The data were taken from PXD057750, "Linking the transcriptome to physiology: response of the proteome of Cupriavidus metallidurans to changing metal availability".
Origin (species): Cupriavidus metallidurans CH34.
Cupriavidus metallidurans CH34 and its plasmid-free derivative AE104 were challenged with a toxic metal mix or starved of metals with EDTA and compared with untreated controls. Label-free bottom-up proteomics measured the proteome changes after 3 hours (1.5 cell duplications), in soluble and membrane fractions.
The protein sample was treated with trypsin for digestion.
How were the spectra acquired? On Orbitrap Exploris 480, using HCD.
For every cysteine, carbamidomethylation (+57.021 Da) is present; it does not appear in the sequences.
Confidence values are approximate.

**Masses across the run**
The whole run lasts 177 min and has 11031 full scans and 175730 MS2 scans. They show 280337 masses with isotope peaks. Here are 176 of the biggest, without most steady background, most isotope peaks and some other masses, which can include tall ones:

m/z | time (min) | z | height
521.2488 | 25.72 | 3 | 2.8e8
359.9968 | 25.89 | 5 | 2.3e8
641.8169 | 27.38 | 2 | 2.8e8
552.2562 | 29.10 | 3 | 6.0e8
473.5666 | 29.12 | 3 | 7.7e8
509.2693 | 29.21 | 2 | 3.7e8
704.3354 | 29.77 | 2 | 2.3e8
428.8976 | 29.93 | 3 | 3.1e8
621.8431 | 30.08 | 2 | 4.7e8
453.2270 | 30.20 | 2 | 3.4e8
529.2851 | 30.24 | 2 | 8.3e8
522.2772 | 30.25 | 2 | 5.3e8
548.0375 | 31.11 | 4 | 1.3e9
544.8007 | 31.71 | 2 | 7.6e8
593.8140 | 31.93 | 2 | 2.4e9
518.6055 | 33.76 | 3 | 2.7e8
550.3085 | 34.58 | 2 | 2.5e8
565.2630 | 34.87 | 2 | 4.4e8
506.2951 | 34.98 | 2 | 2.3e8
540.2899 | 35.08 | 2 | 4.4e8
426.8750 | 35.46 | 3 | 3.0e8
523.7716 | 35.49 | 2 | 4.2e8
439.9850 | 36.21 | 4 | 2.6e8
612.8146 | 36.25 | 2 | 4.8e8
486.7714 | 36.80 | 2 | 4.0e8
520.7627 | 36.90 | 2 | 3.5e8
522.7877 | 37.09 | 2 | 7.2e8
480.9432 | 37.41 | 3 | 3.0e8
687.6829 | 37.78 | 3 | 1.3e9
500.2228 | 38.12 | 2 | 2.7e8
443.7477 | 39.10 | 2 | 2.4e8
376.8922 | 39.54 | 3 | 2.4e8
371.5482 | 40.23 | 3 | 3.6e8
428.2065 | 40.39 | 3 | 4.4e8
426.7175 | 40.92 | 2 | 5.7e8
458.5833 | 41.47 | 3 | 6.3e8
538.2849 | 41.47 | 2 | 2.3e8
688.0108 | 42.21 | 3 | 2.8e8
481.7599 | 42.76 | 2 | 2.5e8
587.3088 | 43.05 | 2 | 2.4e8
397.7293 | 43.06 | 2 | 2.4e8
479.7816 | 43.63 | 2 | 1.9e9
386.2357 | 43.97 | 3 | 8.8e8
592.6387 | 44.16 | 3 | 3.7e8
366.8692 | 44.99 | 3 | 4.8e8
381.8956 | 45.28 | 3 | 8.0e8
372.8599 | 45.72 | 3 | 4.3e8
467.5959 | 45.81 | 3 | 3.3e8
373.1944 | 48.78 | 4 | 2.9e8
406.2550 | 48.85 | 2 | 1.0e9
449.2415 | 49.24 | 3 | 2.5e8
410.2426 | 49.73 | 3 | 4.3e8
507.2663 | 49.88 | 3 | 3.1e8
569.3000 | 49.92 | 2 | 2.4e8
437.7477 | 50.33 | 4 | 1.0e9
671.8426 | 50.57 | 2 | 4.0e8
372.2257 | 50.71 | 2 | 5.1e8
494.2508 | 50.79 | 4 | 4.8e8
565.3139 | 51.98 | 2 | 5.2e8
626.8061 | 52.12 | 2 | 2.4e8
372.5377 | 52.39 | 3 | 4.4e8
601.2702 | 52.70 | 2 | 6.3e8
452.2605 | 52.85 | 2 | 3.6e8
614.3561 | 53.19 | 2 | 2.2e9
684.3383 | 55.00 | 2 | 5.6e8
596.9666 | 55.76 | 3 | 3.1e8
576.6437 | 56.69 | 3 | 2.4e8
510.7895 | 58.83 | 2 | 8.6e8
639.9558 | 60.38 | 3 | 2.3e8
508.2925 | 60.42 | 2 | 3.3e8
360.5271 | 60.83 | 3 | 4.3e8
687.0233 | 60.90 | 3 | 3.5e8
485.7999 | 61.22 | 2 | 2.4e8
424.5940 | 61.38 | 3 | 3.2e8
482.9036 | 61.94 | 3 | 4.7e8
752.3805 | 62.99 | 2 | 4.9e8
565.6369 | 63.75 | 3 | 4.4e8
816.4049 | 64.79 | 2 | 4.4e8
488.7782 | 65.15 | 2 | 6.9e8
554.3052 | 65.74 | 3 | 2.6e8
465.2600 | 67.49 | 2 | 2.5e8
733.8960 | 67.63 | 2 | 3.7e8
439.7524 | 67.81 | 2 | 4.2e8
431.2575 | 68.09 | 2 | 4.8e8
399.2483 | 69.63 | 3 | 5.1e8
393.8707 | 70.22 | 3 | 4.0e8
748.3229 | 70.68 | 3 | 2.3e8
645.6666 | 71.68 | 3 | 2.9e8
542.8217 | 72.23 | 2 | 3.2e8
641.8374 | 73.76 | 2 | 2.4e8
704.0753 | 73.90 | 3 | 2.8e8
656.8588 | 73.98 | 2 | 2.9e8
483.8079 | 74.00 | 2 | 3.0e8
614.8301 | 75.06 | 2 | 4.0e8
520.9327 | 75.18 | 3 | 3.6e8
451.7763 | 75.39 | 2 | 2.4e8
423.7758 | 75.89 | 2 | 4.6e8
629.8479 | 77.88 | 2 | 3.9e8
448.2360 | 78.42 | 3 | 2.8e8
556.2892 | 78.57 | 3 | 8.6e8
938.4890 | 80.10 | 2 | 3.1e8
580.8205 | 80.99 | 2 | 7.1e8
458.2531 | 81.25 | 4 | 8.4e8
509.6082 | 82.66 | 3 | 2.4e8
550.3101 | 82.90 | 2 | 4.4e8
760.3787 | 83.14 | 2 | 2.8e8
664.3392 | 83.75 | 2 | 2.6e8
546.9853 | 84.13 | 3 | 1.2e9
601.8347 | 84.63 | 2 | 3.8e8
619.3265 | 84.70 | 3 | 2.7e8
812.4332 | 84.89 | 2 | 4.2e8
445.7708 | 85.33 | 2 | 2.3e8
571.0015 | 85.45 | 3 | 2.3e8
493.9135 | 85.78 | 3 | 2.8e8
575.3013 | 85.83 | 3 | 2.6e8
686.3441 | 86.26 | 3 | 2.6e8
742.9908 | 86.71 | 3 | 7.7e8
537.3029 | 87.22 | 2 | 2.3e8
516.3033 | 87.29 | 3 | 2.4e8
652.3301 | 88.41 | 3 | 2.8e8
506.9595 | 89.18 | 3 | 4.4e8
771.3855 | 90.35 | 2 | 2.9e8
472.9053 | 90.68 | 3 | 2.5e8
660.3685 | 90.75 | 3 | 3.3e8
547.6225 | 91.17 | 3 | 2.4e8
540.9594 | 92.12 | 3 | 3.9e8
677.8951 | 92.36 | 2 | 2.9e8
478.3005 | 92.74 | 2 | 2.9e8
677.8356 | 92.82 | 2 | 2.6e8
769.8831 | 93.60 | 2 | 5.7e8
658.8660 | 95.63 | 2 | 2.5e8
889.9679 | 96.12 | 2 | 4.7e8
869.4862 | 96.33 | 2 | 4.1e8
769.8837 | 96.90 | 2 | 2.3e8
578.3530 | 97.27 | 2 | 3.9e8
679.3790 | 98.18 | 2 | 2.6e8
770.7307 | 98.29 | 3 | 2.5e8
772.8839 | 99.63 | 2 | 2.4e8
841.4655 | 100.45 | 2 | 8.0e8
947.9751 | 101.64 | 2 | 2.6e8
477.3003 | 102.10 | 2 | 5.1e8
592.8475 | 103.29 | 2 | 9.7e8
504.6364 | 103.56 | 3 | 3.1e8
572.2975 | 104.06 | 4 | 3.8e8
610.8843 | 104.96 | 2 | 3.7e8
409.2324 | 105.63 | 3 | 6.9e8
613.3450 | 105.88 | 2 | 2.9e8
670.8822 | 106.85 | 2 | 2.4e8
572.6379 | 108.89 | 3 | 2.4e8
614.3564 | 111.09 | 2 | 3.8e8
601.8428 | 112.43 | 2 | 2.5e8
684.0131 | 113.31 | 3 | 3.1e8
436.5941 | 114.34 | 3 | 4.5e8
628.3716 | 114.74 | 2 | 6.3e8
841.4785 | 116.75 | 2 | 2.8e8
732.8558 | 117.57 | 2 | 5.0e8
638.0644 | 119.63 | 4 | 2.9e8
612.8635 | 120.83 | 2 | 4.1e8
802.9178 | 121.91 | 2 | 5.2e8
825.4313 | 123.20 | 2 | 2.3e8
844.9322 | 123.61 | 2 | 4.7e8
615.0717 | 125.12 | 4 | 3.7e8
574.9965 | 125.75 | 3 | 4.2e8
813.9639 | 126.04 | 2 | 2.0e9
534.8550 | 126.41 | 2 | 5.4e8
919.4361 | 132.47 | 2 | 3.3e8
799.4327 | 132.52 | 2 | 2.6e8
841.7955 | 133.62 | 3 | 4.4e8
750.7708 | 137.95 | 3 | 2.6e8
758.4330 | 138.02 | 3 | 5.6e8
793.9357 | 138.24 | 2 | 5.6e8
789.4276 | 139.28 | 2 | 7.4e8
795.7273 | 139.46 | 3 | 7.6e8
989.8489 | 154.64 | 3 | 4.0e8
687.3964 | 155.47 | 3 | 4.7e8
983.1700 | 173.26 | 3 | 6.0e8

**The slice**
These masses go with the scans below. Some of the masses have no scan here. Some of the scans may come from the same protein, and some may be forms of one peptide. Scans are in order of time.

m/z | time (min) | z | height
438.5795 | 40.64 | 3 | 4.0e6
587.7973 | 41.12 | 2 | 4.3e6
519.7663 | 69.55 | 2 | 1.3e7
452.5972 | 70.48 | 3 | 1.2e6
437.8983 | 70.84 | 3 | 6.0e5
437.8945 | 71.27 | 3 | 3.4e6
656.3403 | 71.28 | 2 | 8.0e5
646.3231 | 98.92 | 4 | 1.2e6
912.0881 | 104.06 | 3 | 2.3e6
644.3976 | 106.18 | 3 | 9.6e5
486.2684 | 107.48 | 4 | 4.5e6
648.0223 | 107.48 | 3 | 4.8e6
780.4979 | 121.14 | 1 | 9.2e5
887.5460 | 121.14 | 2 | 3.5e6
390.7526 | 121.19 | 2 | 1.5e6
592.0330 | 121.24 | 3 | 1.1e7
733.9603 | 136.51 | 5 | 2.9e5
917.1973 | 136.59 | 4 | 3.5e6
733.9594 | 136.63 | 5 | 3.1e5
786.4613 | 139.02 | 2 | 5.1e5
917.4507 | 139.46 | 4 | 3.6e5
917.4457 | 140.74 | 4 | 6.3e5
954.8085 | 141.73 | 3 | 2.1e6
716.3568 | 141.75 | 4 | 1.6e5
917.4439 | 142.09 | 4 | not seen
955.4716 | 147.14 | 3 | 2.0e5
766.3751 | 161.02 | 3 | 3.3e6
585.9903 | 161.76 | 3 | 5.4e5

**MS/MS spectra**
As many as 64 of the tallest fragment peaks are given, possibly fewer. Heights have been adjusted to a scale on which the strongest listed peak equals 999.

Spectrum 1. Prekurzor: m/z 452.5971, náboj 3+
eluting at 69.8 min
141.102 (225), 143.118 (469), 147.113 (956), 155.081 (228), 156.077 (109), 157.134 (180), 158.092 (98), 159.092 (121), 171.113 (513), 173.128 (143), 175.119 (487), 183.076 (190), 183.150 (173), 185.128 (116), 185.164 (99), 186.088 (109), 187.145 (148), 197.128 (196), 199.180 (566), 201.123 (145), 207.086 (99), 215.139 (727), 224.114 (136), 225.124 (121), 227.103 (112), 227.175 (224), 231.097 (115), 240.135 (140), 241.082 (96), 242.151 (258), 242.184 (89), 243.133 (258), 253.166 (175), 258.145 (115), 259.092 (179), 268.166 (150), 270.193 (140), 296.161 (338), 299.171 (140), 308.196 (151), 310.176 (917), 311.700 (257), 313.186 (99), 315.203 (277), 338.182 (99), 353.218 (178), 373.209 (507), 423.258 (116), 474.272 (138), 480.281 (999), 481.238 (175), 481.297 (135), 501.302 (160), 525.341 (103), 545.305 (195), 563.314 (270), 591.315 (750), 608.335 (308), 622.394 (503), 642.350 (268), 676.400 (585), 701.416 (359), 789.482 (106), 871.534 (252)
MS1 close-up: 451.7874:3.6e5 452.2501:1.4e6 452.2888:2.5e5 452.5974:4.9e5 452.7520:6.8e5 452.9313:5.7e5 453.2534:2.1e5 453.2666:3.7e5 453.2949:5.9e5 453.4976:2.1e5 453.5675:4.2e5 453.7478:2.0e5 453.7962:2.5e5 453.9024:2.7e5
Identified fragments: 147.113 is y1 +K, 373.209 is y3 +PE, 501.302 is y4 +K, 701.416 is y6 +SL, 871.534 is y8 +GI, 243.133 is b2 +LE, 258.145 is y2-H2O, 242.151 is y4-H2O++, 225.124 is b2-H2O, 215.139 is a2
Ranking: {"LEELGISLKPEK": 0.99}
From: DUF6471 domain-containing protein (Rmet_5461, Q1LC06)

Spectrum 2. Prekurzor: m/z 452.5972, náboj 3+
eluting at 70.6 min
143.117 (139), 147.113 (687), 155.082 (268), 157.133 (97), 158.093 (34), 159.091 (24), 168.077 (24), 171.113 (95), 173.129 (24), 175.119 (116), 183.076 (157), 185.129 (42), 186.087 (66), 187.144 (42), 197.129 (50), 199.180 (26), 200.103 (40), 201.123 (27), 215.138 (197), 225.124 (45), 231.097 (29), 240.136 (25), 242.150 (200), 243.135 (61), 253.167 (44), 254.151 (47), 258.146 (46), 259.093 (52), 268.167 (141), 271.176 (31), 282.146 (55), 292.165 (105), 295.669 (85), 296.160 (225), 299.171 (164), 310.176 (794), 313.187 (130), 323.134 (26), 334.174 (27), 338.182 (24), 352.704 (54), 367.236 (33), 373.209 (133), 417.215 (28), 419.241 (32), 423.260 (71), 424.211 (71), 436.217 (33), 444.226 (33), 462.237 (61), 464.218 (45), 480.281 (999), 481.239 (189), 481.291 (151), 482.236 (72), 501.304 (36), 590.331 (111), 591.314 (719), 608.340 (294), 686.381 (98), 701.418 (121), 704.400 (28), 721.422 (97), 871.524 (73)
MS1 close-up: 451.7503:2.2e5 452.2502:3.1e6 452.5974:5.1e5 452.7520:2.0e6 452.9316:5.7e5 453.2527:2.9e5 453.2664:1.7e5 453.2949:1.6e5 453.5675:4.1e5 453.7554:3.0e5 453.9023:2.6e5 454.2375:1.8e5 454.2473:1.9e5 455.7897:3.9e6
Same precursor as scan 1. The peaks in common include that scan's b2, y1, y3, y4, y6 and y8.
Identified fragments: 147.113 is y1 +K, 373.209 is y3 +PE, 501.304 is y4 +K, 701.418 is y6 +SL, 871.524 is y8 +GI, 243.135 is b2 +LE, 258.146 is y2-H2O, 242.150 is y4-H2O++, 225.124 is b2-H2O, 215.138 is a2
Ranking: {"LEELGISLKPEK": 0.99}
From: DUF6471 domain-containing protein (Rmet_5461, Q1LC06)

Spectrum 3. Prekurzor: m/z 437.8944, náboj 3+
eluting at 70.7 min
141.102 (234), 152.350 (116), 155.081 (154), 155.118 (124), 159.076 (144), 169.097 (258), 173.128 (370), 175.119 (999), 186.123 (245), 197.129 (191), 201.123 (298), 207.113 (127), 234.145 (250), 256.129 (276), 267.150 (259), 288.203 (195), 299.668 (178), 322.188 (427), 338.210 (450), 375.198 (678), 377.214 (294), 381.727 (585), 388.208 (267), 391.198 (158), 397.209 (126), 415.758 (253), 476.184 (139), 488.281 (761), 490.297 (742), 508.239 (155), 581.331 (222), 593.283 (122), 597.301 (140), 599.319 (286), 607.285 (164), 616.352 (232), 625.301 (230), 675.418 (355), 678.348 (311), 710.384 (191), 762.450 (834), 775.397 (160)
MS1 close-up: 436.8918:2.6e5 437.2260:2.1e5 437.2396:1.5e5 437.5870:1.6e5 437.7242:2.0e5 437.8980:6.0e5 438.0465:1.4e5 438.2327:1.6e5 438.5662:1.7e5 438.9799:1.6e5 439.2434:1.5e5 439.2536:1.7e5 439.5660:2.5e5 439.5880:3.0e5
Identified fragments: 175.119 is y1 +R, 375.198 is y3 +AE, 488.281 is y4 +L, 391.198 is b3 +KDF, 625.301 is b5 +SF, 599.319 is y5-NH3, 299.668 is y5-H2O++, 607.285 is b5-H2O, 597.301 is a5
Ranking: {"KDFSFAQLAER": 0.99}
From: DUF6471 domain-containing protein (Rmet_5461, Q1LC06)

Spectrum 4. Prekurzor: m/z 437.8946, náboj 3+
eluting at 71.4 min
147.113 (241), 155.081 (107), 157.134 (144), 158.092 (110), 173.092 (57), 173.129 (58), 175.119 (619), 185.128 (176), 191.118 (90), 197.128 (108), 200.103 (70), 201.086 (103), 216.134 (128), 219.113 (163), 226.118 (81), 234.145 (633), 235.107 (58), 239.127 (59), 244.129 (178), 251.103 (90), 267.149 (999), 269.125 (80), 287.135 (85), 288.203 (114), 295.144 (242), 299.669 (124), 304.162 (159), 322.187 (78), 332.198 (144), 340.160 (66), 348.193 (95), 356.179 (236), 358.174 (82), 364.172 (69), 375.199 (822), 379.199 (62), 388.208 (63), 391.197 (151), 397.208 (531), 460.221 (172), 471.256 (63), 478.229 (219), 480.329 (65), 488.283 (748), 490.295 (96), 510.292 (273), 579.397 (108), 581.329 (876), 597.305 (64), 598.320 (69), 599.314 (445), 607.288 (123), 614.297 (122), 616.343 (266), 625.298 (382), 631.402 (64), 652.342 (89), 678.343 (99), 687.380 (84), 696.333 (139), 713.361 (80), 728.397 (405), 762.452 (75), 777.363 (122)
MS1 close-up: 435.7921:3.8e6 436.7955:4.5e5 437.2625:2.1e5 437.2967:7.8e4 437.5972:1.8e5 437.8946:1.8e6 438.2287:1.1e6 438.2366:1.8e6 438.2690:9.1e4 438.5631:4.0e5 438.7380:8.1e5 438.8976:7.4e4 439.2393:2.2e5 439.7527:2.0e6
The same precursor as scan 3. The peaks in common include scan 3's b3, b5, y1, y3 and y4.
Identified fragments: 175.119 is y1 +R, 304.162 is y2 +E, 375.199 is y3 +A, 488.283 is y4 +L, 616.343 is y5 +Q, 687.380 is y6 +A, 244.129 is b2 +KD, 391.197 is b3 +F, 478.229 is b4 +S, 625.298 is b5 +F, 696.333 is b6 +A, 158.092 is y1-NH3, 287.135 is y2-NH3, 358.174 is y3-NH3, 471.256 is y4-NH3, 599.314 is y5-NH3, 299.669 is y5-H2O++, 226.118 is b2-H2O, 460.221 is b4-H2O, 607.288 is b5-H2O, 340.160 is b6-NH3++, 216.134 is a2, 597.305 is a5, 157.134 is int(LA-CO), 173.092 is int(AE-CO), 185.128 is int(LA), 191.118 is int(FA-CO), 200.103 is int(AQ), 201.086 is int(AE), 219.113 is int(FA), 235.107 is int(FS)
Ranking: {"KDFSFAQLAER": 0.99}
From: DUF6471 domain-containing protein (Rmet_5461, Q1LC06)
Likely also present: FFALYSK [z=2] - 147.113 is y1, 234.145 is y2, 295.144 is b2, 397.208 is y3, 510.292 is y4, 581.329 is y5, 728.397 is y6

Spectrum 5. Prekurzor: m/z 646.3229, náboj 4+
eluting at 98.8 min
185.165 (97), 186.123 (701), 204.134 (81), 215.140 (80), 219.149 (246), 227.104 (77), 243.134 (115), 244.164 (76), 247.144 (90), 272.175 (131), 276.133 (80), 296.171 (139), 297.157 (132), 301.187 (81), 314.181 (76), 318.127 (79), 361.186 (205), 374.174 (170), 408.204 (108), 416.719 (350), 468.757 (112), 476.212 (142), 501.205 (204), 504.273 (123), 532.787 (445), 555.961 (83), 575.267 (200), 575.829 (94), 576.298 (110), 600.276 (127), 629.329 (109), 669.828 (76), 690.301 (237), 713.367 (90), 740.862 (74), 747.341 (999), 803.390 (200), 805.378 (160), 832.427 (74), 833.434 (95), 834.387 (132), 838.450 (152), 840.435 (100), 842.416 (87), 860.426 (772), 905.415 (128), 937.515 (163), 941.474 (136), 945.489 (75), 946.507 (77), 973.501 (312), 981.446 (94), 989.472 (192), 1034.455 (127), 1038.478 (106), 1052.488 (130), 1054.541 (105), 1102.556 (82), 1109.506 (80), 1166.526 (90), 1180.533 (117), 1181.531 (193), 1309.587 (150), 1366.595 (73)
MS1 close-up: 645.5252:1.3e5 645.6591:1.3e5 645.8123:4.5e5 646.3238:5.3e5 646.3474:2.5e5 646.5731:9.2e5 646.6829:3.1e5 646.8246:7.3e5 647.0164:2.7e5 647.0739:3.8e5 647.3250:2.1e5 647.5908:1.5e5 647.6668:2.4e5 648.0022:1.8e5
Identified fragments: 244.164 is y2 +KP, 301.187 is y3 +G, 669.828 is y12++, 740.862 is y14++ +AA, 805.378 is y15++ +E, 247.144 is b2 +FV, 747.341 is b6, 374.174 is b6++, 860.426 is b7 +L, 973.501 is b8 +L, 1102.556 is b9 +E, 842.416 is b7-H2O, 219.149 is a2, 832.427 is a7, 314.181 is int(QGK), 501.205 is int(DRND)
Ranking: {"FVDRNDLLEAAGDREFSAFQGKP": 0.90}
From: DUF6471 domain-containing protein (Rmet_5461, Q1LC06)

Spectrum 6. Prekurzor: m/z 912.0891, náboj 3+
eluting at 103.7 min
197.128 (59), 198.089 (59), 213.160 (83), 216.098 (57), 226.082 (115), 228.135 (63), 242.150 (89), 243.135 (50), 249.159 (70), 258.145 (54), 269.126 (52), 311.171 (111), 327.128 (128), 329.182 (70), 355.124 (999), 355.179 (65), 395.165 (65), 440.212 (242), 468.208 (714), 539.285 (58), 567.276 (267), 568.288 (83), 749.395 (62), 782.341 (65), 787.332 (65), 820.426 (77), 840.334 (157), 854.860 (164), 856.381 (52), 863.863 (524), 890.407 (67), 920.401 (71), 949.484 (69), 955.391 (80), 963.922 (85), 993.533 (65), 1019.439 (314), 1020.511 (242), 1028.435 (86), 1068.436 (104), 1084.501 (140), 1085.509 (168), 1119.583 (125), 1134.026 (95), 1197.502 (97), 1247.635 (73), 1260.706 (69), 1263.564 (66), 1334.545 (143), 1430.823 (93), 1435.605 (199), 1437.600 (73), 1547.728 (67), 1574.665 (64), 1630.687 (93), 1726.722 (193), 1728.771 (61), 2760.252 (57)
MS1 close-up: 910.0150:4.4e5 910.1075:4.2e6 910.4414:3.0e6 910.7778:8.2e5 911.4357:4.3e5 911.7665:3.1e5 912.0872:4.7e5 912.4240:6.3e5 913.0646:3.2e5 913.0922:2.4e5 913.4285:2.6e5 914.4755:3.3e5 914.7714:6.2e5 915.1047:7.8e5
Identified fragments: nothing assigned
Ranking: not identified

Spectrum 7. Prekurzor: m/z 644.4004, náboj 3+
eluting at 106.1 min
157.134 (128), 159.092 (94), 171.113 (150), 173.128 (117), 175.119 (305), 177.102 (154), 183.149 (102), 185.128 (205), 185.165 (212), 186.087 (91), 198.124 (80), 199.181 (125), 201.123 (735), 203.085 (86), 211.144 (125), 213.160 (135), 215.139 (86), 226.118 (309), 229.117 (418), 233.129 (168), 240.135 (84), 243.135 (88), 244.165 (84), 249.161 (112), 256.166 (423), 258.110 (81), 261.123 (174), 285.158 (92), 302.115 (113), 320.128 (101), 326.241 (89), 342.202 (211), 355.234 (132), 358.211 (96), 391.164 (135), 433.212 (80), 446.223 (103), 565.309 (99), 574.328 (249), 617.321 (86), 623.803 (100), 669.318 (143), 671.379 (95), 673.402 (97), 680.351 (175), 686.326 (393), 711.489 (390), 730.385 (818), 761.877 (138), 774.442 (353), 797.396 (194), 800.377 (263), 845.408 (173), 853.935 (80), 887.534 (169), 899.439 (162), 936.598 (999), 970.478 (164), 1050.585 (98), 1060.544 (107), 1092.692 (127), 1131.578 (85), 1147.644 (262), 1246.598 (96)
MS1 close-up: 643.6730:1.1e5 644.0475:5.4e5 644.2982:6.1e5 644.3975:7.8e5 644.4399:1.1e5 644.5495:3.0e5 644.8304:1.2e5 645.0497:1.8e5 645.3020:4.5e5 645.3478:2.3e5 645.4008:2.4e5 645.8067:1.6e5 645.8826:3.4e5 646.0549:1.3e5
Identified fragments: 175.119 is y1 +R, 711.489 is y6, 936.598 is y8 +PQ, 1092.692 is y10 +GV, 256.166 is b3 +AAL, 355.234 is b4 +V
Ranking: {"AALVLIEQGVPQPIVVKR with an M+1 precursor": 0.80}
From: DUF1488 domain-containing protein (Rmet_1187, Q1LP53), if the peptide is right

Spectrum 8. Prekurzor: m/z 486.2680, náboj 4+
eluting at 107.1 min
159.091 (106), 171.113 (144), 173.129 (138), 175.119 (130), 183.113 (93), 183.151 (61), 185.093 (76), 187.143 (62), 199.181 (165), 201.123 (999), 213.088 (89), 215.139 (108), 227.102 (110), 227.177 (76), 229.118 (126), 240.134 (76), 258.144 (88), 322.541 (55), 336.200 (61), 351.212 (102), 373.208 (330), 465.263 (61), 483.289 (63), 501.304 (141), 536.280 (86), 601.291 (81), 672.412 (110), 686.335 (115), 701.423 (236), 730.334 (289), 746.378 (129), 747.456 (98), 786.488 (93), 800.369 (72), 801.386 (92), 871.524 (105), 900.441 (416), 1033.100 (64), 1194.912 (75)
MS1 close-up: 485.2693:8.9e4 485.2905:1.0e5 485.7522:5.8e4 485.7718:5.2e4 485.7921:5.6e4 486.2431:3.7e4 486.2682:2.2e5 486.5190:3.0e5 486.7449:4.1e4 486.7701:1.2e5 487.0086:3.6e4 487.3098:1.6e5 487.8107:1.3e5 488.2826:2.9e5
Compared with scan 2, this peptide measures about 586.27 Da heavier. Shared peaks include that scan's y3, y4, y6 and y8.
Identified fragments: 373.208 is y3 +PEK, 501.304 is y4 +K, 701.423 is y6 +SL, 351.212 is y6++, 871.524 is y8 +GI, 229.118 is b2 +DL, 536.280 is b9++, 258.144 is y2-H2O, 483.289 is y4-H2O, 201.123 is a2, 171.113 is int(LG), 227.102 is int(PE)
Ranking: {"DLSDRLEELGISLKPEK": 0.90}
From: DUF6471 domain-containing protein (Rmet_5461, Q1LC06)

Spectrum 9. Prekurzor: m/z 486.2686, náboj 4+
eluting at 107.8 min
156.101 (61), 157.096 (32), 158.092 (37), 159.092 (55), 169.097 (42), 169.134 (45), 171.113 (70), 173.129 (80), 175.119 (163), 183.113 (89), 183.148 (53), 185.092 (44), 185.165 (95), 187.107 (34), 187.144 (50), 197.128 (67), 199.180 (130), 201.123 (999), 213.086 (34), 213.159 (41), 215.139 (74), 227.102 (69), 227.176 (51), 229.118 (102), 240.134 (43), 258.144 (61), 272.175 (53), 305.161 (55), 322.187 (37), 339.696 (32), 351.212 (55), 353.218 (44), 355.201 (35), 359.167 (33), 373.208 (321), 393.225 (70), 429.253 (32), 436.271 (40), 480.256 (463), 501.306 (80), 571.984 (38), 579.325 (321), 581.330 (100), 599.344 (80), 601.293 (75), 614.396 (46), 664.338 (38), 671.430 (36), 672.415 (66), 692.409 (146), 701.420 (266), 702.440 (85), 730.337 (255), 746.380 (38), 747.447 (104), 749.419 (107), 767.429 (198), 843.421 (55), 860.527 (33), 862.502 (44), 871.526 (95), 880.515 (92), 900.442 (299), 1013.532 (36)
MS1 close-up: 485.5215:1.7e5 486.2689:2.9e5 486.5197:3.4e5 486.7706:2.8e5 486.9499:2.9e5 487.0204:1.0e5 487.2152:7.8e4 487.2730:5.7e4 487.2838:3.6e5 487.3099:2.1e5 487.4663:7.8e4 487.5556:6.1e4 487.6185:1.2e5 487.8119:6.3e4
Same precursor as scan 8. Recurring here: scan 8's b2, y3, y4, y6, y6++ and y8.
Identified fragments: 373.208 is y3 +PEK, 187.107 is y3++, 501.306 is y4 +K, 614.396 is y5 +L, 701.420 is y6 +S, 351.212 is y6++, 272.175 is y7+++ +I, 871.526 is y8 +G, 436.271 is y8++, 571.984 is y15+++, 229.118 is b2 +DL, 258.144 is y2-H2O, 355.201 is y3-H2O, 747.447 is y13-H2O++, 201.123 is a2, 359.167 is int(SDR)
Ranking: {"DLSDRLEELGISLKPEK": 0.90}
From: DUF6471 domain-containing protein (Rmet_5461, Q1LC06)
Likely also present: ELKLDPALVSAFR [z=3] - 175.119 is y1, 322.187 is y2, 393.225 is y3, 480.256 is y4, 579.325 is y5, 599.344 is b5, 692.409 is y6, 767.429 is b7, 880.515 is b8

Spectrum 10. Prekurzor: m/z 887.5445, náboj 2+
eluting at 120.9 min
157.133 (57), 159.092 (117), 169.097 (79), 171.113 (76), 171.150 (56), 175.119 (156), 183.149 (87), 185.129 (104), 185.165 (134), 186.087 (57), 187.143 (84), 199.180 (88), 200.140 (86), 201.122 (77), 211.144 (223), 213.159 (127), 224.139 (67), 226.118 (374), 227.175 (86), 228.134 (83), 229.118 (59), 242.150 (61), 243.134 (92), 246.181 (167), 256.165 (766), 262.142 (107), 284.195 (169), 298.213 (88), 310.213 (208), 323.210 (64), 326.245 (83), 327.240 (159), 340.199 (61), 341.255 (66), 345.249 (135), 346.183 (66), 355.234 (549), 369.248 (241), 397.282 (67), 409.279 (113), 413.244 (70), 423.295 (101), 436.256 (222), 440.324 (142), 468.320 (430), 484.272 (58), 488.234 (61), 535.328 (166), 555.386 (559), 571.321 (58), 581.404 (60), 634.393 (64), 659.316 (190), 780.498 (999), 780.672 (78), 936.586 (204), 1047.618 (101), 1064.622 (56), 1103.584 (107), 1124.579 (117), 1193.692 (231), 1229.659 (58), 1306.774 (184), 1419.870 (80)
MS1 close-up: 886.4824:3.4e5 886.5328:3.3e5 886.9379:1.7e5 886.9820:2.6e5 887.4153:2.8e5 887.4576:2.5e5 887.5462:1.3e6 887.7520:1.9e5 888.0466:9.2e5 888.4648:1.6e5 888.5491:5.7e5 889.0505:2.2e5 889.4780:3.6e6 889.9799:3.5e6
Identified fragments: 246.181 is y2 +VK, 345.249 is y3 +V, 555.386 is y5 +PI, 780.498 is y7 +PQ, 936.586 is y9 +GV, 1193.692 is y11 +EQ, 1306.774 is y12 +I, 1419.870 is y13 +L, 256.165 is b3 +AAL, 355.234 is b4 +V, 468.320 is b5 +L, 581.404 is b6 +I, 327.240 is y3-H2O, 440.324 is y4-H2O, 1047.618 is y10-NH3, 157.133 is int(AL-CO), 183.149 is int(PI-CO), 185.129 is int(AL), 185.165 is int(LV-CO), 186.087 is int(QG), 199.180 is int(LI-CO), 211.144 is int(PI), 213.159 is int(LV), 226.118 is int(PQ), 227.175 is int(LI), 243.134 is int(IE), 284.195 is int(ALV), 310.213 is int(PIV), 326.245 is int(LVL), 397.282 is int(ALVL), 409.279 is int(PIVV), 436.256 is int(PQPI), 535.328 is int(PQPIV), 634.393 is int(PQPIVV)
Ranking: {"AALVLIEQGVPQPIVVK": 0.99}
From: DUF1488 domain-containing protein (Rmet_1187, Q1LP53)

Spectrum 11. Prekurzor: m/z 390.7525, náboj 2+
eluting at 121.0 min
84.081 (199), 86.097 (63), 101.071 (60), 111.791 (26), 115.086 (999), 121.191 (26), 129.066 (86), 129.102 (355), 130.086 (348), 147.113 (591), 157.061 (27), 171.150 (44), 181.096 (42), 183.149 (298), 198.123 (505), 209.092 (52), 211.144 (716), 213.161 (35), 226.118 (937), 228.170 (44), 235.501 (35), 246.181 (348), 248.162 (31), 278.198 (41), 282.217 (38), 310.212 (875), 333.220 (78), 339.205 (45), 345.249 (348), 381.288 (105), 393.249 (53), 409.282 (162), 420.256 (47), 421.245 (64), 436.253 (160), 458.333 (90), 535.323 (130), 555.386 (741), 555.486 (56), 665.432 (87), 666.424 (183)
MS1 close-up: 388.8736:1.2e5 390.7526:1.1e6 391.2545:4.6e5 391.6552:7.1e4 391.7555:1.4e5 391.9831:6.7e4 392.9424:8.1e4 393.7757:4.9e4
Against scan 10, this peptide measures about 993.58 Da lighter. Recurring here: scan 10's y2, y3 and y5.
Identified fragments: 147.113 is y1 +K, 246.181 is y2 +V, 345.249 is y3 +V, 458.333 is y4 +I, 555.386 is y5 +P, 278.198 is y5++, 226.118 is b2 +PQ, 436.253 is b4 +PI, 535.323 is b5 +V, 129.102 is y1-H2O, 130.086 is y1-NH3, 228.170 is y2-H2O, 666.424 is y6-NH3, 209.092 is b2-NH3, 198.123 is a2, 183.149 is int(PI-CO), 211.144 is int(PI), 213.161 is int(IV), 310.212 is int(PIV), 339.205 is int(QPI), 409.282 is int(PIVV), 84.081 is Imm-K-NH3, 86.097 is Imm-L/I, 101.071 is Imm-Q
Ranking: {"PQPIVVK": 0.99}
From: DUF1488 domain-containing protein (Rmet_1187, Q1LP53)

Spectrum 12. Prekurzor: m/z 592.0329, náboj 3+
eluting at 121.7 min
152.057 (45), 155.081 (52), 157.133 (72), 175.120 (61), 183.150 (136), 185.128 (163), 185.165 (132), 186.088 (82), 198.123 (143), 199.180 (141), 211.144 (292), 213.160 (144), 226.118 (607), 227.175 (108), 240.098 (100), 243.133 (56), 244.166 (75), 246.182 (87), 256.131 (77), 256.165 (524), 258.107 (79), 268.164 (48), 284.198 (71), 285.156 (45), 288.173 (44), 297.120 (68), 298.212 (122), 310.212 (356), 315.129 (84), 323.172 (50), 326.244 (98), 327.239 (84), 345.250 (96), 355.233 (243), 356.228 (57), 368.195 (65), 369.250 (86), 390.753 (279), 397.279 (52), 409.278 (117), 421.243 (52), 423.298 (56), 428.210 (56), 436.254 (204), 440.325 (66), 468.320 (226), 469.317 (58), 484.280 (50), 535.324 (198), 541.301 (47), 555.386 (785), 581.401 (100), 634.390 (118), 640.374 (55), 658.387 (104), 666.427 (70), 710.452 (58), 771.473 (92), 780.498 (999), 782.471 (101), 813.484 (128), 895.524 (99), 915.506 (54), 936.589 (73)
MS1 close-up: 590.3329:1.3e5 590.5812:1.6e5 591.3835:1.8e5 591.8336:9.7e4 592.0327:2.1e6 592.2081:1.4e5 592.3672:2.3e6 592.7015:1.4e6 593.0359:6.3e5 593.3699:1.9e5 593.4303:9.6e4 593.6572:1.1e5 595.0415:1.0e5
The same neutral mass as scan 10, in a different charge state. Shared peaks include that scan's b4, b5, b6, y2, y3, y5, y7 and y9.
Identified fragments: 246.182 is y2 +VK, 345.250 is y3 +V, 555.386 is y5 +PI, 780.498 is y7 +PQ, 390.753 is y7++, 936.589 is y9 +GV, 256.165 is b3 +AAL, 355.233 is b4 +V, 468.320 is b5 +L, 581.401 is b6 +I, 710.452 is b7 +E, 895.524 is b9 +QG, 327.239 is y3-H2O, 440.325 is y4-H2O, 666.427 is y6-NH3, 157.133 is int(AL-CO), 183.150 is int(PI-CO), 185.128 is int(AL), 185.165 is int(LV-CO), 186.088 is int(QG), 198.123 is int(PQ-CO), 199.180 is int(LI-CO), 211.144 is int(PI), 213.160 is int(LV), 226.118 is int(PQ), 227.175 is int(LI), 240.098 is int(EQ-H2O), 243.133 is int(IE), 258.107 is int(EQ), 284.198 is int(ALV), 285.156 is int(QGV), 297.120 is int(EQG-H2O), 310.212 is int(PIV), 315.129 is int(EQG), 323.172 is int(PQP), 326.244 is int(LVL), 397.279 is int(ALVL), 409.278 is int(PIVV), 436.254 is int(PQPI), 484.280 is int(LIEQ), 535.324 is int(PQPIV), 634.390 is int(PQPIVV)
Ranking: {"AALVLIEQGVPQPIVVK": 0.99}
From: DUF1488 domain-containing protein (Rmet_1187, Q1LP53)

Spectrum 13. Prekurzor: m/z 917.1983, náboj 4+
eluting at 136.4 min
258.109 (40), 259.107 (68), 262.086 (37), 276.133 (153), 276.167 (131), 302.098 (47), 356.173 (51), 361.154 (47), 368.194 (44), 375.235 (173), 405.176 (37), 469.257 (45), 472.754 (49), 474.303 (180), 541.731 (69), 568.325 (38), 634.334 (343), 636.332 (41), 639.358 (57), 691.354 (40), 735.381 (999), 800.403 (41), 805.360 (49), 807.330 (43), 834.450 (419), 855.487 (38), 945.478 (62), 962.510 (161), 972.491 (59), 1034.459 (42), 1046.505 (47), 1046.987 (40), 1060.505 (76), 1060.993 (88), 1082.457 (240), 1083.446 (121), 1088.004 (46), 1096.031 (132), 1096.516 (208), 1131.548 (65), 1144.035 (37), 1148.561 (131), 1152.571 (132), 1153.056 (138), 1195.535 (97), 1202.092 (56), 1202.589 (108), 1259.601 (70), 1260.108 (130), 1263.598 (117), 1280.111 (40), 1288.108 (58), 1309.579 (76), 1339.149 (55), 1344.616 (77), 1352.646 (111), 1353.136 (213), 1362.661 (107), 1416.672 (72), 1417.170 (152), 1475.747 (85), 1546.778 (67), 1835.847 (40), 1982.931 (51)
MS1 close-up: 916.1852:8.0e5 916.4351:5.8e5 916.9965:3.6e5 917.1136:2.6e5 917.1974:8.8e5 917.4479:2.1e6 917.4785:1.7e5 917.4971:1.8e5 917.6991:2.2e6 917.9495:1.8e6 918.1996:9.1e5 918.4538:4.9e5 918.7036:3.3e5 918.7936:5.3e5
Identified fragments: 276.167 is y2 +TR, 375.235 is y3 +V, 474.303 is y4 +V, 634.334 is y5 +C, 735.381 is y6 +T, 368.194 is y6++, 834.450 is y7 +V, 962.510 is y8 +Q, 1148.561 is y10 +GE, 1263.598 is y11 +D, 1362.661 is y12 +V, 1475.747 is y13 +I, 1546.778 is y14 +A, 972.491 is y17++ +LFH, 276.133 is b2 +FQ, 405.176 is b3 +E, 1082.457 is b8, 541.731 is b8++, 1195.535 is b9 +I, 1309.579 is b10 +N, 805.360 is b13++ +NEG, 1835.847 is b15 +LL, 1982.931 is b16 +F, 1060.505 is b17++ +H, 1096.031 is b18++ +A, 1152.571 is b19++ +I, 1202.092 is b20++ +V, 1259.601 is b21++ +D, 1288.108 is b22++ +G, 1352.646 is b23++ +E, 1416.672 is b24++ +Q, 945.478 is y8-NH3, 472.754 is y8-H2O++, 1131.548 is y10-NH3, 259.107 is b2-NH3, 1144.035 is b19-NH3++, 258.109 is int(QE), 262.086 is int(TC), 302.098 is int(DGE), 356.173 is int(FHA), 361.154 is int(VTC), 469.257 is int(LFHA), 1202.589 is b20++ isotope, 1260.108 is b21++ isotope, 1353.136 is b23++ isotope, 1417.170 is b24++ isotope
Ranking: {"FQEQDRYDINNEGLLFHAIVDGEQVTCVVTR": 0.99}
From: DUF1488 domain-containing protein (Rmet_1187, Q1LP53)

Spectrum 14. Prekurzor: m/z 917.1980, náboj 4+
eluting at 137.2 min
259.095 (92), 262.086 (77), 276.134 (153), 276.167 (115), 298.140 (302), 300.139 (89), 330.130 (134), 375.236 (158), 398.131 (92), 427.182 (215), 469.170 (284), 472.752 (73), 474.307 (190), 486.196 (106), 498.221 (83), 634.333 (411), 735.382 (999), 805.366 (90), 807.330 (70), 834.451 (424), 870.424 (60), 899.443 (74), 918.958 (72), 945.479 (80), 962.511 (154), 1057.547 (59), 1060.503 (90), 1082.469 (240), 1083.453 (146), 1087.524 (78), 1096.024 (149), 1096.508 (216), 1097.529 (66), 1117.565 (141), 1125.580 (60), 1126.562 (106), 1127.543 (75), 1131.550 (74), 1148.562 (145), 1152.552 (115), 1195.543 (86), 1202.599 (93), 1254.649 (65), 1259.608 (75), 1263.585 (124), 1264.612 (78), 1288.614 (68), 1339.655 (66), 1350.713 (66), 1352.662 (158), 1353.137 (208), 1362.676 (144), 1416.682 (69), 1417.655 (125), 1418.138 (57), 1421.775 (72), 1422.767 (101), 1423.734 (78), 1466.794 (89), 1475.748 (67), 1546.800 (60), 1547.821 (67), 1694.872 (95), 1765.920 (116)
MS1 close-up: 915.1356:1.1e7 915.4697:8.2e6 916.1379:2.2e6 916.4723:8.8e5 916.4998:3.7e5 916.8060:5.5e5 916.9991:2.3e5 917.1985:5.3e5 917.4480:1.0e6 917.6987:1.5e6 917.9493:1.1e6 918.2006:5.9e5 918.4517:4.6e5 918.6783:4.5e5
Same precursor as scan 13. The peaks in common include scan 13's y6, y7, y8, y10, y11, y12, y13 and y14.
Identified fragments: 276.167 is y2 +TR, 375.236 is y3 +V, 474.307 is y4 +V, 634.333 is y5 +C, 735.382 is y6 +T, 834.451 is y7 +V, 962.511 is y8 +Q, 1148.562 is y10 +GE, 1263.585 is y11 +D, 1362.676 is y12 +V, 1475.748 is y13 +I, 1546.800 is y14 +A, 1057.547 is y19++, 276.134 is b2 +FQ, 1082.469 is b8, 1195.543 is b9 +I, 1060.503 is b17++, 1096.024 is b18++ +A, 1152.552 is b19++ +I, 1259.608 is b21++ +VD, 1352.662 is b23++ +GE, 1416.682 is b24++ +Q, 945.479 is y8-NH3, 472.752 is y8-H2O++, 1131.550 is y10-NH3, 262.086 is int(TC)
Ranking: {"FQEQDRYDINNEGLLFHAIVDGEQVTCVVTR": 0.99}
From: DUF1488 domain-containing protein (Rmet_1187, Q1LP53)

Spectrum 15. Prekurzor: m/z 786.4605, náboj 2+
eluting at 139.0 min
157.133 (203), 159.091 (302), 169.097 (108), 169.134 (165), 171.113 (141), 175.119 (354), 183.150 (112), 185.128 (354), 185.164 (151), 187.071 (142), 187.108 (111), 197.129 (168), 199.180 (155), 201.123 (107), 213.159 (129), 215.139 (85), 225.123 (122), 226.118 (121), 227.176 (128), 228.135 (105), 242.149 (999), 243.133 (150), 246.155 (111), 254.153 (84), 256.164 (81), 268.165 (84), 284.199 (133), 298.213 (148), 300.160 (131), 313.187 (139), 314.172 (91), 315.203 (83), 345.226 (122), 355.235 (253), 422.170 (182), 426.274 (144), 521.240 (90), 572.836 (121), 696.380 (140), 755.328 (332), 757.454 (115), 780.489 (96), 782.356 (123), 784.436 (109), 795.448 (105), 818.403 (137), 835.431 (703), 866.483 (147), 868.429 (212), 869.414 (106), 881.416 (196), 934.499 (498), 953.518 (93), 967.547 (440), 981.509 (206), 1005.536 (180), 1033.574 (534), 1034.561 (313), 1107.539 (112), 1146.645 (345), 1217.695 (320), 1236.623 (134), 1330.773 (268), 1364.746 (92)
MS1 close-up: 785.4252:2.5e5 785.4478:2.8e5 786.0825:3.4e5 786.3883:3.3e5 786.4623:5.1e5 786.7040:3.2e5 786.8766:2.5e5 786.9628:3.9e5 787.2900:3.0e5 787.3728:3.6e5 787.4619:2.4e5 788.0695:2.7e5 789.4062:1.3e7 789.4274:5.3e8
Identified fragments: 175.119 is y1 +R, 835.431 is y7, 934.499 is y8 +V, 1033.574 is y9 +V, 1146.645 is y10 +L, 1217.695 is y11 +A, 1330.773 is y12 +L, 242.149 is b2 +LQ, 355.235 is b3 +L, 426.274 is b4 +A, 818.403 is y7-NH3, 225.123 is b2-NH3, 284.199 is int(ALV), 298.213 is int(LAL), 313.187 is int(QLA)
Ranking: {"LQLALVVPVSEFTR": 0.99}
From: DUF6471 domain-containing protein (Rmet_5461, Q1LC06)

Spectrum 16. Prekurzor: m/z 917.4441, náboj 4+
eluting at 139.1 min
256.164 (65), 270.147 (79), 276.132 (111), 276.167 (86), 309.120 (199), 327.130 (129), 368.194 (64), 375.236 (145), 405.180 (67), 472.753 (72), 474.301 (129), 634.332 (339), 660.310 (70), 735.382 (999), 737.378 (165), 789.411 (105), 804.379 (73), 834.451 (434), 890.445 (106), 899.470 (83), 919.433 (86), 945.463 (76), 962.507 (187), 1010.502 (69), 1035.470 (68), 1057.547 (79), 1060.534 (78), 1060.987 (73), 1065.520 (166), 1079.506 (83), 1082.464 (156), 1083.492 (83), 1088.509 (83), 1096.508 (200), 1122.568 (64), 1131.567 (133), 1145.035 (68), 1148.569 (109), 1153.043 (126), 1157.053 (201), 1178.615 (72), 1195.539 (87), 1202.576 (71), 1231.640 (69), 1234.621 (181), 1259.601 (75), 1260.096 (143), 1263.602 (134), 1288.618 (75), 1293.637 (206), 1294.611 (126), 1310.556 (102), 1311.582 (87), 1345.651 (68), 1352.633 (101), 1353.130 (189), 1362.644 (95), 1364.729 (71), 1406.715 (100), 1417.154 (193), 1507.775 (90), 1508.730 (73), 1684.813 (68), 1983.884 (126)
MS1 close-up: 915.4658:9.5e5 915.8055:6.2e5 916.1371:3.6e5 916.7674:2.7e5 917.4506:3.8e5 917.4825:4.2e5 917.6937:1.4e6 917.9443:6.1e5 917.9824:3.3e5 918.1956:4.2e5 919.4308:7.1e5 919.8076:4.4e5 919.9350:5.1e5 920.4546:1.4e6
Compared with scan 13, this peptide measures about 0.98 Da heavier. Shared peaks include that scan's y5, y6, y6++, y7, y8, y10, y11 and y12. Shifted by that mass, divided by the ion's charge: that scan's b10 to 1310.556, b16 to 1983.884, b17++ to 1060.987, b18++ to 1096.508, b19++ to 1153.043.
Identified fragments: 276.167 is y2 +TR, 375.236 is y3 +V, 474.301 is y4 +V, 634.332 is y5 +C, 735.382 is y6 +T, 368.194 is y6++, 834.451 is y7 +V, 962.507 is y8 +Q, 1148.569 is y10 +GE, 1263.602 is y11 +D, 1362.644 is y12 +V, 1057.547 is y19++, 276.132 is b2 +FQ, 405.180 is b3 +E, 804.379 is b6 +QDR, 1082.464 is b8 +YD, 1195.539 is b9 +I, 1310.556 is b10 +N(+0.98), 1983.884 is b16, 1060.987 is b17++ +H, 1096.508 is b18++ +A, 1153.043 is b19++ +I, 1202.576 is b20++ +V, 1260.096 is b21++ +D, 1288.618 is b22++ +G, 1353.130 is b23++ +E, 1417.154 is b24++ +Q, 472.753 is y8-H2O++, 1131.567 is y10-NH3, 1345.651 is y12-NH3
Ranking: {"FQEQDRYDIN(+0.98)NEGLLFHAIVDGEQVTCVVTR": 0.80, "FQEQDRYDINN(+0.98)EGLLFHAIVDGEQVTCVVTR": 0.15}
Localization is not certain.
From: DUF1488 domain-containing protein (Rmet_1187, Q1LP53)

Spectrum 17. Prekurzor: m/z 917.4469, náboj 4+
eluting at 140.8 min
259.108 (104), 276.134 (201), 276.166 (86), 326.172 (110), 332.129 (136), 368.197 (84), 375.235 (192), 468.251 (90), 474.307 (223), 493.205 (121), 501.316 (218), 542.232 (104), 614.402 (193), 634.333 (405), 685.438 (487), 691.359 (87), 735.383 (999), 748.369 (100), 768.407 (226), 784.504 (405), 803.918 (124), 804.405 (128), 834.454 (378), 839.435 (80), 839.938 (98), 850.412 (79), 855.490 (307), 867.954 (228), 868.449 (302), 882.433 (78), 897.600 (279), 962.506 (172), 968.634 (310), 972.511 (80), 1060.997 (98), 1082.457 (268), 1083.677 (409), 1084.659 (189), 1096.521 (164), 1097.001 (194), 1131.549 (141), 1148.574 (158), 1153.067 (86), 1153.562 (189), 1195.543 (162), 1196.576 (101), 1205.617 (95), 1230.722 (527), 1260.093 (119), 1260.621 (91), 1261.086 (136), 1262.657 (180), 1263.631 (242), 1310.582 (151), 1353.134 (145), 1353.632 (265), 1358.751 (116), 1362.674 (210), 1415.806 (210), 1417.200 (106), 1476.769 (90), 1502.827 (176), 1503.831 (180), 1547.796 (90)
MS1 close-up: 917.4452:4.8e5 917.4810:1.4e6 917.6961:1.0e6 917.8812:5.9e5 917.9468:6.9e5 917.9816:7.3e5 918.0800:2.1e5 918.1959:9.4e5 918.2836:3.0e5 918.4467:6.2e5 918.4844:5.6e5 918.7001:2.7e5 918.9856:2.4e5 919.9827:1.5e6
Against scan 13, this peptide measures about 0.99 Da heavier. Recurring here: that scan's y5, y6, y6++, y7, y8, y10, y12 and y17++. Shifted by that mass, divided by the ion's charge: that scan's b10 to 1310.582, b17++ to 1060.997, b18++ to 1096.521, b19++ to 1153.067, b21++ to 1260.093.
Identified fragments: 276.166 is y2 +TR, 375.235 is y3 +V, 474.307 is y4 +V, 634.333 is y5 +C, 735.383 is y6 +T, 368.197 is y6++, 834.454 is y7 +V, 962.506 is y8 +Q, 1148.574 is y10 +GE, 1362.674 is y12 +VD, 972.511 is y17++, 276.134 is b2 +FQ, 1082.457 is b8, 1195.543 is b9 +I, 1310.582 is b10 +N(+0.98), 1060.997 is b17++, 1096.521 is b18++ +A, 1153.067 is b19++ +I, 1260.093 is b21++ +VD, 1353.134 is b23++ +GE, 1131.549 is y10-NH3, 259.108 is b2-NH3, 1153.562 is b19++ isotope, 1353.632 is b23++ isotope
Ranking: {"FQEQDRYDIN(+0.98)NEGLLFHAIVDGEQVTCVVTR": 0.80, "FQEQDRYDINN(+0.98)EGLLFHAIVDGEQVTCVVTR": 0.20}
Localization is not certain.
From: DUF1488 domain-containing protein (Rmet_1187, Q1LP53)

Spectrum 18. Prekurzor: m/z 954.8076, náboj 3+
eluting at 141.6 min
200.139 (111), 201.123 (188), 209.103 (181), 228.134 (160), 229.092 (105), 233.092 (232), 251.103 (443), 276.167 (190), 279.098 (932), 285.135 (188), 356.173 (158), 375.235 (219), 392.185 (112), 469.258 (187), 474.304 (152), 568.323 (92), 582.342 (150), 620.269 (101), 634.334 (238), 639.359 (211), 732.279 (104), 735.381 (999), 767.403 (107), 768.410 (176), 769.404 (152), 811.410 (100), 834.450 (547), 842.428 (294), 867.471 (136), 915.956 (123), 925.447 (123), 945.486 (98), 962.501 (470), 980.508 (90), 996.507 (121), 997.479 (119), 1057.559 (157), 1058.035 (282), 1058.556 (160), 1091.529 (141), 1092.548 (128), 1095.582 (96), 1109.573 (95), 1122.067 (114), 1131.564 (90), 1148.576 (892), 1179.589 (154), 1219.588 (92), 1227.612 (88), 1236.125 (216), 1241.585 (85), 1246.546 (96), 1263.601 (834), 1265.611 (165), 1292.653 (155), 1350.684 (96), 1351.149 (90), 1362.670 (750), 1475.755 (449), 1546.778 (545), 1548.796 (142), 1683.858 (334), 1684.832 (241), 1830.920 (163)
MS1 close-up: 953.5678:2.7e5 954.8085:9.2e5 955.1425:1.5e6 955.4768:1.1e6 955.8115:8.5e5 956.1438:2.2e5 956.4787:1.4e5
Relative to scan 14, the neutral mass is about 803.36 Da lighter. Shared peaks include that scan's y7, y8, y10, y11, y12, y13, y14 and y19++. Shifted by that mass: scan 14's b9 to 392.185 (b3 here).
Identified fragments: 276.167 is y2 +TR, 375.235 is y3 +V, 474.304 is y4 +V, 634.334 is y5 +C, 735.381 is y6 +T, 834.450 is y7 +V, 962.501 is y8 +Q, 1148.576 is y10 +GE, 1263.601 is y11 +D, 1362.670 is y12 +V, 1475.755 is y13 +I, 1546.778 is y14 +A, 1683.858 is y15 +H, 842.428 is y15++, 1830.920 is y16 +F, 915.956 is y16++, 1057.559 is y19++ +GLL, 1122.067 is y20++ +E, 1236.125 is y22++ +NN, 1292.653 is y23++ +I, 279.098 is b2 +YD, 392.185 is b3 +I, 620.269 is b5 +NN, 945.486 is y8-NH3, 1227.612 is y22-NH3++, 732.279 is b6-NH3, 251.103 is a2, 200.139 is int(IN-CO), 201.123 is int(VT), 209.103 is int(HA), 228.134 is int(IN), 229.092 is int(NN), 285.135 is int(FH), 356.173 is int(FHA), 469.258 is int(LFHA)
Ranking: {"YDINNEGLLFHAIVDGEQVTCVVTR": 0.99}
From: DUF1488 domain-containing protein (Rmet_1187, Q1LP53)

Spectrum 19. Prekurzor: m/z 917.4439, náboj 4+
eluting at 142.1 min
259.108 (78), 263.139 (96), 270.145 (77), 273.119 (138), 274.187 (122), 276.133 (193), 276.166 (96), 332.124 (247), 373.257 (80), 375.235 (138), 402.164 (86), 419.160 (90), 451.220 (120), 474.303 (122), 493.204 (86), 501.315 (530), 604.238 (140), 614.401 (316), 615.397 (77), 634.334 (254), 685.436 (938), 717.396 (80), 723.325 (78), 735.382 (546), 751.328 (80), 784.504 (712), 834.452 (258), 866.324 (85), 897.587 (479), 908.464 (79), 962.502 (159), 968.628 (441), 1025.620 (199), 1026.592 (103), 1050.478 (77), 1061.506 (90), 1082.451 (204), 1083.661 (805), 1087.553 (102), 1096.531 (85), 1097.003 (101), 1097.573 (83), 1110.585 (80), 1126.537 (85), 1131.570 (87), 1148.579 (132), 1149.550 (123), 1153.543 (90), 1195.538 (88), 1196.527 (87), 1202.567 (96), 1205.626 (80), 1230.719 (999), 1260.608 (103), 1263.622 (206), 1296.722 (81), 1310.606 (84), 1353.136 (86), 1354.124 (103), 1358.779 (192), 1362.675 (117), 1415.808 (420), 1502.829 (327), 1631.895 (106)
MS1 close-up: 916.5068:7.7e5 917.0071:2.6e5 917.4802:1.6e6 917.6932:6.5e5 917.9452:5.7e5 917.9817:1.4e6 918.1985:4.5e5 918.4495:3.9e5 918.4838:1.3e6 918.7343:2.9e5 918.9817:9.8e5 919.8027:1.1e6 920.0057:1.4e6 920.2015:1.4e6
Identified fragments: 276.166 is y2 +TR, 375.235 is y3 +V, 474.303 is y4 +V, 634.334 is y5 +C, 735.382 is y6 +T, 834.452 is y7 +V, 962.502 is y8 +Q, 1148.579 is y10 +GE, 1362.675 is y12 +VD, 276.133 is b2 +FQ, 1082.451 is b8, 1195.538 is b9 +I, 1202.567 is b20++, 1353.136 is b23++ +DGE, 259.108 is b2-NH3
Ranking: {"FQEQDRYDINN(+0.98)EGLLFHAIVDGEQVTCVVTR": 0.20, "FQEQDRYDIN(+0.98)NEGLLFHAIVDGEQVTCVVTR": 0.20}
Localization is not certain.
From: DUF1488 domain-containing protein (Rmet_1187, Q1LP53), if the peptide is right

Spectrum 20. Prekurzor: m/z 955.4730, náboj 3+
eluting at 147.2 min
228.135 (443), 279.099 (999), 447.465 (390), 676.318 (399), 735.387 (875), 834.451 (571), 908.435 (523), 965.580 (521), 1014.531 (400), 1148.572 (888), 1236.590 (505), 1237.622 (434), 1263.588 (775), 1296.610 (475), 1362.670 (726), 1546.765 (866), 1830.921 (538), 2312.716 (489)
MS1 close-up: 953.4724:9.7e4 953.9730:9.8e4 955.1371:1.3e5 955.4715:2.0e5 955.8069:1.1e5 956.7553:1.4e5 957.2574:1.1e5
Identified fragments: 735.387 is y6, 834.451 is y7 +V, 1148.572 is y10 +GEQ, 1263.588 is y11 +D, 1362.670 is y12 +V, 1546.765 is y14 +AI, 1830.921 is y16 +FH, 1236.590 is y22++, 279.099 is b2 +YD, 228.135 is int(QV)
Ranking: {"YDIN(+0.98)NEGLLFHAIVDGEQVTCVVTR with an M+1 precursor": 0.30, "YDINN(+0.98)EGLLFHAIVDGEQVTCVVTR with an M+1 precursor": 0.30, "YDINNEGLLFHAIVDGEQVTCVVTR with an M+2 precursor": 0.25}
A deamidated peptide is hard to tell from a heavier isotope of the unmodified one.
From: DUF1488 domain-containing protein (Rmet_1187, Q1LP53)

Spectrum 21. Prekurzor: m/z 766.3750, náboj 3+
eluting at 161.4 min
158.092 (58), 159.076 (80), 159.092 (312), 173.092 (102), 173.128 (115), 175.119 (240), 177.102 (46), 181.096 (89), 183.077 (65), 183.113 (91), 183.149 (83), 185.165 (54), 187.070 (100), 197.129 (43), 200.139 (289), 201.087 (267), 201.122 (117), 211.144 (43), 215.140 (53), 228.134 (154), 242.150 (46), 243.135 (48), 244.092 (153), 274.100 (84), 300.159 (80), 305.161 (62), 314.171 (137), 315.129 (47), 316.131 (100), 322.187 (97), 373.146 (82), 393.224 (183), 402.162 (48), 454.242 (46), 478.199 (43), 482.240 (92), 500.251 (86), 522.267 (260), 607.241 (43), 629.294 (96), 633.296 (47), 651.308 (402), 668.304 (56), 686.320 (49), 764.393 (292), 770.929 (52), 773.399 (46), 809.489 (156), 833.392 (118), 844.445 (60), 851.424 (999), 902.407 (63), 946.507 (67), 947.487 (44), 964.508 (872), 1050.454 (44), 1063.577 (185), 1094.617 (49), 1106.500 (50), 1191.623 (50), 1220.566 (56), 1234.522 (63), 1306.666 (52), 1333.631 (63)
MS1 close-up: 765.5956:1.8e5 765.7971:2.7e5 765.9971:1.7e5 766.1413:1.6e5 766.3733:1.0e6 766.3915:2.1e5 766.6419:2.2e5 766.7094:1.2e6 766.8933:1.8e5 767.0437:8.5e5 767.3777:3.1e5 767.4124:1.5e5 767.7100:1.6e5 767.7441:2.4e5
Identified fragments: 175.119 is y1 +R, 322.187 is y2 +F, 393.224 is y3 +A, 522.267 is y4 +E, 651.308 is y5 +E, 764.393 is y6 +L, 851.424 is y7 +S, 964.508 is y8 +L, 1063.577 is y9 +V, 1306.666 is y11 +DQ, 201.087 is b2 +EA, 314.171 is b3 +L, 500.251 is b4 +W, 629.294 is b5 +E, 686.320 is b6 +G, 158.092 is y1-NH3, 305.161 is y2-NH3, 633.296 is y5-H2O, 946.507 is y8-H2O, 947.487 is y8-NH3, 183.077 is b2-H2O, 482.240 is b4-H2O, 668.304 is b6-H2O, 902.407 is b8-H2O, 173.092 is a2, 159.076 is int(SA), 173.128 is int(LS-CO), 183.113 is int(LS-H2O), 187.070 is int(EG), 200.139 is int(QV-CO), 201.122 is int(LS), 215.140 is int(LE-CO), 228.134 is int(QV), 243.135 is int(LE), 244.092 is int(DQ), 315.129 is int(ADQ), 316.131 is int(WE), 402.162 is int(SADQ), 159.092 is Imm-W
Ranking: {"EALWEGFSADQVLSLEEAFR": 0.99}
From: DUF1488 domain-containing protein (Rmet_1187, Q1LP53)

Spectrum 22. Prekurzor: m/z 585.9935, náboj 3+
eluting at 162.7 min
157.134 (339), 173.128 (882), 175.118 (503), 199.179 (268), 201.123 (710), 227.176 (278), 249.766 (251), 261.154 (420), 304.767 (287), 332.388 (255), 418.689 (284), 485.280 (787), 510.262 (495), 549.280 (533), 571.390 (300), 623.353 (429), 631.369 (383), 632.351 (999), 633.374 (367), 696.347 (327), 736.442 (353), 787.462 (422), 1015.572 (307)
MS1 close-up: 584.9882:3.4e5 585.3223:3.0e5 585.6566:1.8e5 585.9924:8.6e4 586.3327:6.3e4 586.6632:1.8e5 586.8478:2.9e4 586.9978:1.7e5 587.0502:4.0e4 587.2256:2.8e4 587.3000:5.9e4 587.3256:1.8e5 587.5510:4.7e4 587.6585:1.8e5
Identified fragments: nothing assigned
Ranking: no confident match

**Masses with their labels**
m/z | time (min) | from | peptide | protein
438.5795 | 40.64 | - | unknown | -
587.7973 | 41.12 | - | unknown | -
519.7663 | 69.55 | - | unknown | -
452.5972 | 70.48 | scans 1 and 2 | LEELGISLKPEK | DUF6471 domain-containing protein (Q1LC06)
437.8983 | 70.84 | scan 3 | KDFSFAQLAER | DUF6471 domain-containing protein (Q1LC06)
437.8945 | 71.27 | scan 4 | KDFSFAQLAER | DUF6471 domain-containing protein (Q1LC06)
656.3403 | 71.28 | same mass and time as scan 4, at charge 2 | KDFSFAQLAER | DUF6471 domain-containing protein (Q1LC06)
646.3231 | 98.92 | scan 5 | FVDRNDLLEAAGDREFSAFQGKP | DUF6471 domain-containing protein (Q1LC06)
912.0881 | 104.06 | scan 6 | unknown | -
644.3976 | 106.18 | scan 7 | AALVLIEQGVPQPIVVKR with an M+1 precursor (uncertain) | DUF1488 domain-containing protein (Q1LP53), if the peptide is right
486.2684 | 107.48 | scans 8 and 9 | DLSDRLEELGISLKPEK | DUF6471 domain-containing protein (Q1LC06)
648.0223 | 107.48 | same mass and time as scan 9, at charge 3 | DLSDRLEELGISLKPEK | DUF6471 domain-containing protein (Q1LC06)
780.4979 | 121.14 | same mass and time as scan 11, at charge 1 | PQPIVVK | DUF1488 domain-containing protein (Q1LP53)
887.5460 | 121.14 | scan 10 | AALVLIEQGVPQPIVVK | DUF1488 domain-containing protein (Q1LP53)
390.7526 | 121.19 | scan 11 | PQPIVVK | DUF1488 domain-containing protein (Q1LP53)
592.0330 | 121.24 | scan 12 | AALVLIEQGVPQPIVVK | DUF1488 domain-containing protein (Q1LP53)
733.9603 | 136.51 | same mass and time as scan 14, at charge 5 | FQEQDRYDINNEGLLFHAIVDGEQVTCVVTR | DUF1488 domain-containing protein (Q1LP53)
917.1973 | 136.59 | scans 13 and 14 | FQEQDRYDINNEGLLFHAIVDGEQVTCVVTR | DUF1488 domain-containing protein (Q1LP53)
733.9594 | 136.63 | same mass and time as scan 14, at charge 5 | FQEQDRYDINNEGLLFHAIVDGEQVTCVVTR | DUF1488 domain-containing protein (Q1LP53)
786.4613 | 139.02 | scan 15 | LQLALVVPVSEFTR | DUF6471 domain-containing protein (Q1LC06)
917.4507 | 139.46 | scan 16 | FQEQDRYDIN(+0.98)NEGLLFHAIVDGEQVTCVVTR (site uncertain) | DUF1488 domain-containing protein (Q1LP53)
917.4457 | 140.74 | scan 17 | FQEQDRYDIN(+0.98)NEGLLFHAIVDGEQVTCVVTR (site uncertain) | DUF1488 domain-containing protein (Q1LP53)
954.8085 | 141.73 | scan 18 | YDINNEGLLFHAIVDGEQVTCVVTR | DUF1488 domain-containing protein (Q1LP53)
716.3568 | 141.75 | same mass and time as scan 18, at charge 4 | YDINNEGLLFHAIVDGEQVTCVVTR | DUF1488 domain-containing protein (Q1LP53)
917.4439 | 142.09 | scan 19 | FQEQDRYDINN(+0.98)EGLLFHAIVDGEQVTCVVTR (only a guess) | DUF1488 domain-containing protein (Q1LP53), if the peptide is right
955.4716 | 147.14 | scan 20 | YDIN(+0.98)NEGLLFHAIVDGEQVTCVVTR with an M+1 precursor (uncertain) | DUF1488 domain-containing protein (Q1LP53)
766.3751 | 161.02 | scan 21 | EALWEGFSADQVLSLEEAFR | DUF1488 domain-containing protein (Q1LP53)
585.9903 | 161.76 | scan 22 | unknown | -

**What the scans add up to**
- Scans 1, 2, 3, 4, 5, 8, 9 and 15: 5 peptides of DUF6471 domain-containing protein (Rmet_5461, Q1LC06). These scans cover residues 13-23, 96-112 and 128-164 of its 164 residues.
- Scans 10, 11, 12, 13, 14, 16, 17, 18, 20 and 21: 5 peptides of DUF1488 domain-containing protein (Rmet_1187, Q1LP53). These scans cover residues 6-56 and 65-81 of its 88 residues. Scans 7 and 19 may belong here too.